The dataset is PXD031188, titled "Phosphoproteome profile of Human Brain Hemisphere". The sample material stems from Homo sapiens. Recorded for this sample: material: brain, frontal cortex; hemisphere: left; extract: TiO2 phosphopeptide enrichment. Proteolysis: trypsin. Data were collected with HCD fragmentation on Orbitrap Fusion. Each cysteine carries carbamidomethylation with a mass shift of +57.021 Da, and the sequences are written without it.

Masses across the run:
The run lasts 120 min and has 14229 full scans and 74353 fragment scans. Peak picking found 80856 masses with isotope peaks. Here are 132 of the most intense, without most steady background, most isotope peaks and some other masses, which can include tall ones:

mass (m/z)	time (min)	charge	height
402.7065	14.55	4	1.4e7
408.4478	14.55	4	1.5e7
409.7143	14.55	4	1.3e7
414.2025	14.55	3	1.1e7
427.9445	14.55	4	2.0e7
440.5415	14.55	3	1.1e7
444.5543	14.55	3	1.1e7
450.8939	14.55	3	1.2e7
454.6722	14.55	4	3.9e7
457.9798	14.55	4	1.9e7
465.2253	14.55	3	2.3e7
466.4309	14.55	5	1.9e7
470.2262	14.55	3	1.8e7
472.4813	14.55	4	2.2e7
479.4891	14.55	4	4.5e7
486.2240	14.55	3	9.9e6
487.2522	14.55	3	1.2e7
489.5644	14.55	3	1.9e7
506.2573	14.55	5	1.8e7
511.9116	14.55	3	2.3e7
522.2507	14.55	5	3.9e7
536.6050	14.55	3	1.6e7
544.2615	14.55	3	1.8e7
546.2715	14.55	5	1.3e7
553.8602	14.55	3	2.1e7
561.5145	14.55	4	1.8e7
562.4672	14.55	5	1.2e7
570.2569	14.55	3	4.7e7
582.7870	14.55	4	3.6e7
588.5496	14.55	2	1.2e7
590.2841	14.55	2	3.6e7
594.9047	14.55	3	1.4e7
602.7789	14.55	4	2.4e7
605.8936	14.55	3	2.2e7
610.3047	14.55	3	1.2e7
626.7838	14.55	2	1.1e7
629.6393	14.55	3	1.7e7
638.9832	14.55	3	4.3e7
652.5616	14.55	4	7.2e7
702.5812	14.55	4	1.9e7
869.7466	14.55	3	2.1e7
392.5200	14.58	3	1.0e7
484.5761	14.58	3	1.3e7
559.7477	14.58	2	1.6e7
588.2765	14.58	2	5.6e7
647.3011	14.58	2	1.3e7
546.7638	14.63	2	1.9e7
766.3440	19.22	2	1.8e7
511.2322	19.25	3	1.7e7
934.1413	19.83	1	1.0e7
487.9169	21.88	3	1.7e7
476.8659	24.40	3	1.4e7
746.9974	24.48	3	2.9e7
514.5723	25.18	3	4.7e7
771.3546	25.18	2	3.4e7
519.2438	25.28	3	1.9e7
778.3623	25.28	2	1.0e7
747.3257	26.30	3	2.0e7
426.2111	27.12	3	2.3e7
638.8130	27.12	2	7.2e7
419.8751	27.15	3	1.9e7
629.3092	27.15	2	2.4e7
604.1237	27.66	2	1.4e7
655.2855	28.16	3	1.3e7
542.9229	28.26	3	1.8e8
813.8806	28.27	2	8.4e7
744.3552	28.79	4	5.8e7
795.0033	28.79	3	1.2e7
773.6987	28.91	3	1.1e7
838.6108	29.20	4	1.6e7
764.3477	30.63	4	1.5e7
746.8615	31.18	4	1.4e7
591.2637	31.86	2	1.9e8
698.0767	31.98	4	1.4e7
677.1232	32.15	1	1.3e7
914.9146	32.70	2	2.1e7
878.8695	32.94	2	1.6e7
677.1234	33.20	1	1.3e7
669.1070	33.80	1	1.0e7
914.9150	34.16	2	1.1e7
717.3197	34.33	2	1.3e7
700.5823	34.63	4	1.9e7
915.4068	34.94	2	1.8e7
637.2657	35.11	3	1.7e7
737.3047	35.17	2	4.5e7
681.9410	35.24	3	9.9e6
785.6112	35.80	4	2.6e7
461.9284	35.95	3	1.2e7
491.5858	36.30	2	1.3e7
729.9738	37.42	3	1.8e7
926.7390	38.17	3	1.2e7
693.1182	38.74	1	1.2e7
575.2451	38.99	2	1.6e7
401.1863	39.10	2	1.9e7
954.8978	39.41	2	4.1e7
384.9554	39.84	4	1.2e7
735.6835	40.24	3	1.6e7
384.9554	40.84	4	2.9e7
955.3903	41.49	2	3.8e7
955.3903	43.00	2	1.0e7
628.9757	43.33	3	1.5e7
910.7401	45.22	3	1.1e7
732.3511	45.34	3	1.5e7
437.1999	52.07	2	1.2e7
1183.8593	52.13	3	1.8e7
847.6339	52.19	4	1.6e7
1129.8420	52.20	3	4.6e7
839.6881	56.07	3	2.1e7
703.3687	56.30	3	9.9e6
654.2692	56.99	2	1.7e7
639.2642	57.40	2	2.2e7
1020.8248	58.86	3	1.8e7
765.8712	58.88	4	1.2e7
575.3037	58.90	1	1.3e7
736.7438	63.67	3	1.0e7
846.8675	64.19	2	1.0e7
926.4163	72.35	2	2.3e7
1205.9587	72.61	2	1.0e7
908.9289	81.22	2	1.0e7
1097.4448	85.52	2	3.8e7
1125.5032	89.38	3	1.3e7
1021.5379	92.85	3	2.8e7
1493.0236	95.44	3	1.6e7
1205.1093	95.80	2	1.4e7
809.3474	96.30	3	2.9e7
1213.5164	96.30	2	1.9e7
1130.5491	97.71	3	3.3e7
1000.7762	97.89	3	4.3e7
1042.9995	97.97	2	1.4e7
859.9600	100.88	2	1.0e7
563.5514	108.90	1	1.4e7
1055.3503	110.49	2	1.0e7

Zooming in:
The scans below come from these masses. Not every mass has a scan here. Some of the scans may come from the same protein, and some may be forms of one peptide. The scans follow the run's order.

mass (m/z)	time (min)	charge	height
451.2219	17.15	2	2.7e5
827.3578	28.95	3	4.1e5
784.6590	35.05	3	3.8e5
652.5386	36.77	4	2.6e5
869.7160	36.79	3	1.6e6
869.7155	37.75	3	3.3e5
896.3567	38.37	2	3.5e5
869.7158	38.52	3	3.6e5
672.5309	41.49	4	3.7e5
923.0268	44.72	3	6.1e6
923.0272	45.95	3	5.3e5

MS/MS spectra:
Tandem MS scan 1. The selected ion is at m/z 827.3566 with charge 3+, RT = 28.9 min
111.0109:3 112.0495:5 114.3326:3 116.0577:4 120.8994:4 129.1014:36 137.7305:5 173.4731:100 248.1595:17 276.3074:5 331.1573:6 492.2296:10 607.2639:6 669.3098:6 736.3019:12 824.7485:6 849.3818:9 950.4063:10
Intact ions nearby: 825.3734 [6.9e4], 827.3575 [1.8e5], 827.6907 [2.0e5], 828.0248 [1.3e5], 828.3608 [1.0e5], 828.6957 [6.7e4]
Suggested sequence: KSDGVKESSES[+79.9663]TNTTIEDEDTK (prob. 20%); alternatively KSDGVKESS[+79.9663]ESTNTTIEDEDTK (prob. 20%); alternatively KSDGVKES[+79.9663]SESTNTTIEDEDTK (prob. 20%); alternatively KSDGVKESSEST[+79.9663]NTTIEDEDTK (prob. 10%); alternatively other (prob. 30%)
Same sequence; the site is what is uncertain.
Source protein: Calcium/calmodulin-dependent protein kinase type II subunit alpha (CAMK2A, Q9UQM7), if the peptide is right
Explained peaks, taking the likeliest candidate: 248.16 y2 | 492.23 y4 | 607.26 y5 | 736.30 y6 | 849.38 y7 | 331.16 b3 | 129.10 y1-H2O

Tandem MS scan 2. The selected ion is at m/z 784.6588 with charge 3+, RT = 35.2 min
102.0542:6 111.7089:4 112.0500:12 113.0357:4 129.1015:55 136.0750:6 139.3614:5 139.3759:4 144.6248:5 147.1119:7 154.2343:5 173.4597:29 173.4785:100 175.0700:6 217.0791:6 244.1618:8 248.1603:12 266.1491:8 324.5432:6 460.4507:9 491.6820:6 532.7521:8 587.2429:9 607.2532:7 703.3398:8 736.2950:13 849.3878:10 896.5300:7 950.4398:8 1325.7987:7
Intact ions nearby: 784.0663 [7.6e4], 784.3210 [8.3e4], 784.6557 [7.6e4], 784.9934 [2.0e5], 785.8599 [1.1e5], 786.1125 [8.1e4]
Suggested sequence: SDGVKESS[+79.9663]ESTNTTIEDEDTK (prob. 20%); alternatively SDGVKESSES[+79.9663]TNTTIEDEDTK (prob. 20%); alternatively S[+79.9663]DGVKESSESTNTTIEDEDTK (prob. 20%); alternatively SDGVKES[+79.9663]SESTNTTIEDEDTK (prob. 20%); alternatively other (prob. 20%)
Same sequence; the site is what is uncertain.
Source protein: Calcium/calmodulin-dependent protein kinase type II subunit alpha (CAMK2A, Q9UQM7), if the peptide is right
Explained peaks, taking the likeliest candidate: 147.11 y1 | 248.16 y2 | 607.25 y5 | 736.30 y6 | 849.39 y7 | 950.44 y8 | 129.10 y1-H2O | 491.68 b9-NH3++ | 175.07 a2 | 102.05 imm(E)

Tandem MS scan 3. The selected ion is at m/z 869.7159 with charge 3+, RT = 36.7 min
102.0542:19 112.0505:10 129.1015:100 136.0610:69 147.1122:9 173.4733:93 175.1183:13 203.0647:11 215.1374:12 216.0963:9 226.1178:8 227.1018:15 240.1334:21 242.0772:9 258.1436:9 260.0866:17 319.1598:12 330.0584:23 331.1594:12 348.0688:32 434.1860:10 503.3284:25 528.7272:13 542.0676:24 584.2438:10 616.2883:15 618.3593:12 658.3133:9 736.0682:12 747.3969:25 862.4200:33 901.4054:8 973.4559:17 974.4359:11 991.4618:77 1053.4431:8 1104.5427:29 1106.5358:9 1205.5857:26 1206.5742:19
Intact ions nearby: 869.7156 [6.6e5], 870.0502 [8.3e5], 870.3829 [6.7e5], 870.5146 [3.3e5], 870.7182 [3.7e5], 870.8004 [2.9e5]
Suggested sequence: SDGVKESSES[+79.9663]TNTTIEDEDTKVR (prob. 30%); alternatively SDGVKESS[+79.9663]ESTNTTIEDEDTKVR (prob. 20%); alternatively SDGVKES[+79.9663]SESTNTTIEDEDTKVR (prob. 20%); alternatively SDGVKESSEST[+79.9663]NTTIEDEDTKVR (prob. 15%)
Same sequence; the site is what is uncertain.
Source protein: Calcium/calmodulin-dependent protein kinase type II subunit alpha (CAMK2A, Q9UQM7)
Explained peaks, taking the likeliest candidate: 175.12 y1 | 503.33 y4 | 618.36 y5 | 747.40 y6 | 862.42 y7 | 991.46 y8 | 1104.54 y9 | 1205.59 y10 | 203.06 b2 | 260.09 b3 | 616.29 b6 | 973.46 y8-H2O | 974.44 y8-NH3 | 242.08 b3-H2O | 102.05 imm(E)

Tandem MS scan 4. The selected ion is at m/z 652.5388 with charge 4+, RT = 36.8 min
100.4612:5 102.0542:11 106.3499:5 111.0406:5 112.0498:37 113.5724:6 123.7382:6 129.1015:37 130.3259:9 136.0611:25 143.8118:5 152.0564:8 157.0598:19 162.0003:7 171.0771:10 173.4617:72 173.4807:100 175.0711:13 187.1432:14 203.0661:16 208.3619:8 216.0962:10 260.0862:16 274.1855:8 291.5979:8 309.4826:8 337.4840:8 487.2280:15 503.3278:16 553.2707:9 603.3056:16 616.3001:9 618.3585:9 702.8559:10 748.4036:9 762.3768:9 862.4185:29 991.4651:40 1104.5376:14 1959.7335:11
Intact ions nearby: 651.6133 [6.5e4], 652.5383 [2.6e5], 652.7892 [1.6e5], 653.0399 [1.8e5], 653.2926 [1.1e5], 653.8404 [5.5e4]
Suggested sequence: SDGVKESSES[+79.9663]TNTTIEDEDTKVR (prob. 25%); alternatively SDGVKESS[+79.9663]ESTNTTIEDEDTKVR (prob. 25%); alternatively SDGVKES[+79.9663]SESTNTTIEDEDTKVR (prob. 20%); alternatively SDGVKESSEST[+79.9663]NTTIEDEDTKVR (prob. 10%); alternatively other (prob. 20%)
Same sequence; the site is what is uncertain.
Source protein: Calcium/calmodulin-dependent protein kinase type II subunit alpha (CAMK2A, Q9UQM7)
Explained peaks, taking the likeliest candidate: 274.19 y2 | 503.33 y4 | 618.36 y5 | 862.42 y7 | 991.47 y8 | 1104.54 y9 | 603.31 y10++ | 203.07 b2 | 260.09 b3 | 616.30 b6 | 487.23 y8-H2O++ | 175.07 a2 | 102.05 imm(E)

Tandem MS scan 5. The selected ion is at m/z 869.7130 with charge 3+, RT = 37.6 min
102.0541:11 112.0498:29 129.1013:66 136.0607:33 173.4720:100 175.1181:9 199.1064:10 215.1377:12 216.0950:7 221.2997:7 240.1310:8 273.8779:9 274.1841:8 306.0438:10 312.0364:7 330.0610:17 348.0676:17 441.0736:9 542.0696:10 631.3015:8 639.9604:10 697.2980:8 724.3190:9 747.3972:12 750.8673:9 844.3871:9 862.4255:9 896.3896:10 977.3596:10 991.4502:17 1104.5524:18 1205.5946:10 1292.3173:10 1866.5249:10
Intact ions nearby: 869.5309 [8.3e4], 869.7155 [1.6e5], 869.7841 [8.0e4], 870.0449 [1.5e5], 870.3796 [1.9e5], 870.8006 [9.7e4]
Suggested sequence: S[+79.9663]DGVKESSESTNTTIEDEDTKVR (prob. 25%); alternatively SDGVKESSES[+79.9663]TNTTIEDEDTKVR (prob. 20%); alternatively SDGVKES[+79.9663]SESTNTTIEDEDTKVR (prob. 15%); alternatively SDGVKESS[+79.9663]ESTNTTIEDEDTKVR (prob. 15%); alternatively other (prob. 25%)
Same sequence; the site is what is uncertain.
Source protein: Calcium/calmodulin-dependent protein kinase type II subunit alpha (CAMK2A, Q9UQM7), if the peptide is right
Explained peaks, taking the likeliest candidate: 175.12 y1 | 274.18 y2 | 747.40 y6 | 862.43 y7 | 991.45 y8 | 1104.55 y9 | 1205.59 y10 | 102.05 imm(E)

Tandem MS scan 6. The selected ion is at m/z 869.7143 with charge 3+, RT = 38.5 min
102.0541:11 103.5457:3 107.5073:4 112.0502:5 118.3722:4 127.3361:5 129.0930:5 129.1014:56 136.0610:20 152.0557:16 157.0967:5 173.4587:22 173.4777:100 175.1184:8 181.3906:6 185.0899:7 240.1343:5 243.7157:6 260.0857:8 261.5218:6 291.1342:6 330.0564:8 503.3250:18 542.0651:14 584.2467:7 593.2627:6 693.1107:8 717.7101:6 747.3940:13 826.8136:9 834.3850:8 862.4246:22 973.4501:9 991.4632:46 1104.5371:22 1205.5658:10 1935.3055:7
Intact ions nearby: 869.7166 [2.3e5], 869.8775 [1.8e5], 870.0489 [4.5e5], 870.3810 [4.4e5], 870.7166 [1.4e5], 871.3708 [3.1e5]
Suggested sequence: SDGVKESSES[+79.9663]TNTTIEDEDTKVR (prob. 25%); alternatively SDGVKES[+79.9663]SESTNTTIEDEDTKVR (prob. 20%); alternatively SDGVKESS[+79.9663]ESTNTTIEDEDTKVR (prob. 20%); alternatively SDGVKESSEST[+79.9663]NTTIEDEDTKVR (prob. 10%); alternatively other (prob. 25%)
Same sequence; the site is what is uncertain.
Source protein: Calcium/calmodulin-dependent protein kinase type II subunit alpha (CAMK2A, Q9UQM7), if the peptide is right
Explained peaks, taking the likeliest candidate: 175.12 y1 | 503.33 y4 | 747.39 y6 | 862.42 y7 | 991.46 y8 | 1104.54 y9 | 260.09 b3 | 973.45 y8-H2O | 102.05 imm(E)

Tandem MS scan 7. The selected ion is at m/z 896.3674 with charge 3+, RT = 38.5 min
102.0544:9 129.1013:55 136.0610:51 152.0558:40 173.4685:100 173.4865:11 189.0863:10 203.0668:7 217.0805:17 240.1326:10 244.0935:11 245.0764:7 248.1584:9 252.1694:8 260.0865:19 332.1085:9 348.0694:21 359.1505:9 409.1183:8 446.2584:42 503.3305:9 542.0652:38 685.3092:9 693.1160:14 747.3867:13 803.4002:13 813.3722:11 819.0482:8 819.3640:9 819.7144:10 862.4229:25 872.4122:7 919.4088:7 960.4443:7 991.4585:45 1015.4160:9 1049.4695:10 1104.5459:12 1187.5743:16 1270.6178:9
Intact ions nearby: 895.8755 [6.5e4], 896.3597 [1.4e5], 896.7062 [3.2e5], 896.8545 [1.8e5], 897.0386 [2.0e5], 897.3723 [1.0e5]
Suggested sequence: SDGVKESSES[+79.9663]TNTT[+79.9663]IEDEDTKVR (prob. 15%); alternatively SDGVKES[+79.9663]SESTNTT[+79.9663]IEDEDTKVR (prob. 10%); alternatively SDGVKES[+79.9663]S[+79.9663]ESTNTTIEDEDTKVR (prob. 10%); alternatively SDGVKESSEST[+79.9663]NTT[+79.9663]IEDEDTKVR (prob. 5%); alternatively other (prob. 60%)
Same sequence; the site is what is uncertain.
Source protein: Calcium/calmodulin-dependent protein kinase type II subunit alpha (CAMK2A, Q9UQM7), if the peptide is right
Explained peaks, taking the likeliest candidate: 503.33 y4 | 252.17 y4++ | 747.39 y6 | 862.42 y7 | 991.46 y8 | 1104.55 y9 | 203.07 b2 | 260.09 b3 | 359.15 b4 | 919.41 b9 | 1187.57 y10-H3PO4 | 685.31 b7-H2O | 102.05 imm(E)

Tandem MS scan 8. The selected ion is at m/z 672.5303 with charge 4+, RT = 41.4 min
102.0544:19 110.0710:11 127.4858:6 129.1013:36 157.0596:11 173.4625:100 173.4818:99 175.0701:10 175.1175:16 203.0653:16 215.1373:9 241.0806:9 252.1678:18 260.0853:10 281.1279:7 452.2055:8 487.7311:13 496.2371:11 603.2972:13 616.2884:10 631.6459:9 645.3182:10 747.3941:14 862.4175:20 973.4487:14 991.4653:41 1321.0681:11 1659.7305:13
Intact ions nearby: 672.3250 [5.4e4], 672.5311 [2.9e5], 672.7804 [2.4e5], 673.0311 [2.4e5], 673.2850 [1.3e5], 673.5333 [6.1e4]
Suggested sequence: SDGVKESS[+79.9663]ES[+79.9663]TNTTIEDEDTKVR (prob. 20%); alternatively SDGVKES[+79.9663]SES[+79.9663]TNTTIEDEDTKVR (prob. 15%); alternatively SDGVKES[+79.9663]S[+79.9663]ESTNTTIEDEDTKVR (prob. 15%); alternatively SDGVKESS[+79.9663]EST[+79.9663]NTTIEDEDTKVR (prob. 10%); alternatively other (prob. 40%)
Same sequence; the site is what is uncertain.
Source protein: Calcium/calmodulin-dependent protein kinase type II subunit alpha (CAMK2A, Q9UQM7), if the peptide is right
Explained peaks, taking the likeliest candidate: 175.12 y1 | 252.17 y4++ | 747.39 y6 | 862.42 y7 | 991.47 y8 | 496.24 y8++ | 603.30 y10++ | 203.07 b2 | 260.09 b3 | 616.29 b6 | 973.45 y8-H2O | 487.73 y8-NH3++ | 645.32 y11-NH3++ | 175.07 a2 | 102.05 imm(E)

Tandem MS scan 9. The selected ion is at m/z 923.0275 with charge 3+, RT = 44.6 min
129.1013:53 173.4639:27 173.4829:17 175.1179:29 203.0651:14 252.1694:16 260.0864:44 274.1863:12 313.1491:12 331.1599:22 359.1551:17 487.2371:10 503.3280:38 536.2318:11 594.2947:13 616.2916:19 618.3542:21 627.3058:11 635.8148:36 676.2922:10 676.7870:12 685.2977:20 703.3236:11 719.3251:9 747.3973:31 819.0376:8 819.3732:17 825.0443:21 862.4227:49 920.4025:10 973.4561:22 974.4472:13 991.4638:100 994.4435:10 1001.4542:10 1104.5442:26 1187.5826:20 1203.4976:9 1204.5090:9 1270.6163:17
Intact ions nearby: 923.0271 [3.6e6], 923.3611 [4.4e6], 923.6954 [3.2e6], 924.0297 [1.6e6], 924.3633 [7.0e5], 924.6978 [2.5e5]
Suggested sequence: SDGVKESS[+79.9663]ES[+79.9663]TNTT[+79.9663]IEDEDTKVR (prob. 25%); alternatively SDGVKESSES[+79.9663]T[+79.9663]NTT[+79.9663]IEDEDTKVR (prob. 15%); alternatively SDGVKESS[+79.9663]EST[+79.9663]NTT[+79.9663]IEDEDTKVR (prob. 15%); alternatively SDGVKESS[+79.9663]ESTNT[+79.9663]T[+79.9663]IEDEDTKVR (prob. 10%); alternatively other (prob. 35%)
Same sequence; the site is what is uncertain.
Source protein: Calcium/calmodulin-dependent protein kinase type II subunit alpha (CAMK2A, Q9UQM7), if the peptide is right
Explained peaks, taking the likeliest candidate: 175.12 y1 | 274.19 y2 | 503.33 y4 | 252.17 y4++ | 618.35 y5 | 747.40 y6 | 862.42 y7 | 991.46 y8 | 1104.54 y9 | 203.07 b2 | 260.09 b3 | 359.16 b4 | 616.29 b6 | 703.32 b7 | 973.46 y8-H2O | 974.45 y8-NH3 | 1187.58 y10-H3PO4 | 594.29 y10-H3PO4++ | 685.30 y11-NH3++ | 331.16 a4

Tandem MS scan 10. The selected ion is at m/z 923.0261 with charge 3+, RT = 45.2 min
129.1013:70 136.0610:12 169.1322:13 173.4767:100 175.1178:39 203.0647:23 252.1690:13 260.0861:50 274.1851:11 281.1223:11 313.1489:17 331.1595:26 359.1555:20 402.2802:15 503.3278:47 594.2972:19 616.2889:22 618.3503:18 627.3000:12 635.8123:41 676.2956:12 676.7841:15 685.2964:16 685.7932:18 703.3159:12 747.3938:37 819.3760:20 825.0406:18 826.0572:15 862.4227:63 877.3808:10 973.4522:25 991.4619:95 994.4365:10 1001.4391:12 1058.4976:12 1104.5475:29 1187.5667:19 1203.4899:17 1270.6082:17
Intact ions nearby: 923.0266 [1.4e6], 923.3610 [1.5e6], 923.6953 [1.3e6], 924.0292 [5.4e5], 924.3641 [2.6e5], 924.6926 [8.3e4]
Suggested sequence: SDGVKESS[+79.9663]ES[+79.9663]TNTT[+79.9663]IEDEDTKVR (prob. 25%); alternatively SDGVKESSES[+79.9663]T[+79.9663]NTT[+79.9663]IEDEDTKVR (prob. 15%); alternatively SDGVKESS[+79.9663]EST[+79.9663]NTT[+79.9663]IEDEDTKVR (prob. 15%); alternatively SDGVKESSES[+79.9663]TNT[+79.9663]T[+79.9663]IEDEDTKVR (prob. 5%); alternatively other (prob. 40%)
Same sequence; the site is what is uncertain.
Source protein: Calcium/calmodulin-dependent protein kinase type II subunit alpha (CAMK2A, Q9UQM7), if the peptide is right
Explained peaks, taking the likeliest candidate: 175.12 y1 | 274.19 y2 | 402.28 y3 | 503.33 y4 | 252.17 y4++ | 618.35 y5 | 747.39 y6 | 862.42 y7 | 991.46 y8 | 1104.55 y9 | 203.06 b2 | 260.09 b3 | 359.16 b4 | 616.29 b6 | 703.32 b7 | 973.45 y8-H2O | 594.30 y10-H3PO4++ | 685.30 y11-NH3++ | 331.16 a4 | 685.79 y11-NH3++ 13C

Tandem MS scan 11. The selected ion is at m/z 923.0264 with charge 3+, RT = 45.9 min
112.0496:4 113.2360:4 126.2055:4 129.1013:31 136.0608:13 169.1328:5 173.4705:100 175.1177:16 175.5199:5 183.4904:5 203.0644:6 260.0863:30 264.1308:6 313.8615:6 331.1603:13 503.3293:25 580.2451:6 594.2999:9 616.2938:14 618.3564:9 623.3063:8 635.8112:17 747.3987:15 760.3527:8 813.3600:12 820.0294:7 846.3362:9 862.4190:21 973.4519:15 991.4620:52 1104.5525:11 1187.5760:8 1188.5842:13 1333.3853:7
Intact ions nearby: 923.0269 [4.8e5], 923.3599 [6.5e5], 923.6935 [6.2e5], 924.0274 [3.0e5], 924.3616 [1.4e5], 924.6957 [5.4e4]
Suggested sequence: SDGVKES[+79.9663]S[+79.9663]ES[+79.9663]TNTTIEDEDTKVR (prob. 10%); alternatively SDGVKESS[+79.9663]ES[+79.9663]TNTT[+79.9663]IEDEDTKVR (prob. 5%); alternatively SDGVKES[+79.9663]SES[+79.9663]TNTT[+79.9663]IEDEDTKVR (prob. 5%); alternatively SDGVKES[+79.9663]S[+79.9663]ESTNTT[+79.9663]IEDEDTKVR (prob. 5%); alternatively other (prob. 75%)
Same sequence; the site is what is uncertain.
Source protein: Calcium/calmodulin-dependent protein kinase type II subunit alpha (CAMK2A, Q9UQM7), if the peptide is right
Explained peaks, taking the likeliest candidate: 175.12 y1 | 503.33 y4 | 618.36 y5 | 747.40 y6 | 862.42 y7 | 991.46 y8 | 1104.55 y9 | 203.06 b2 | 260.09 b3 | 616.29 b6 | 973.45 y8-H2O | 1187.58 y10-H2O | 1188.58 y10-NH3 | 594.30 y10-H2O++

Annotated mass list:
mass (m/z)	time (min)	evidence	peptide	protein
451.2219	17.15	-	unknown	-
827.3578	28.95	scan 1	KSDGVKESSES[+79.9663]TNTTIEDEDTK (only a guess)	CAMK2A, if the peptide is right
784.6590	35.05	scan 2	SDGVKESS[+79.9663]ESTNTTIEDEDTK (only a guess)	CAMK2A, if the peptide is right
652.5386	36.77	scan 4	SDGVKESSES[+79.9663]TNTTIEDEDTKVR (site uncertain)	CAMK2A
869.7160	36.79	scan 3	SDGVKESSES[+79.9663]TNTTIEDEDTKVR (site uncertain)	CAMK2A
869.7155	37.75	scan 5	S[+79.9663]DGVKESSESTNTTIEDEDTKVR (only a guess)	CAMK2A, if the peptide is right
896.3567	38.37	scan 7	SDGVKESSES[+79.9663]TNTT[+79.9663]IEDEDTKVR (only a guess)	CAMK2A, if the peptide is right
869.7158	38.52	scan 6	SDGVKESSES[+79.9663]TNTTIEDEDTKVR (only a guess)	CAMK2A, if the peptide is right
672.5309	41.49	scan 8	SDGVKESS[+79.9663]ES[+79.9663]TNTTIEDEDTKVR (only a guess)	CAMK2A, if the peptide is right
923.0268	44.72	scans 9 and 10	SDGVKESS[+79.9663]ES[+79.9663]TNTT[+79.9663]IEDEDTKVR (only a guess)	CAMK2A, if the peptide is right
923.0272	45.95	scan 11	SDGVKES[+79.9663]S[+79.9663]ES[+79.9663]TNTTIEDEDTKVR (only a guess)	CAMK2A, if the peptide is right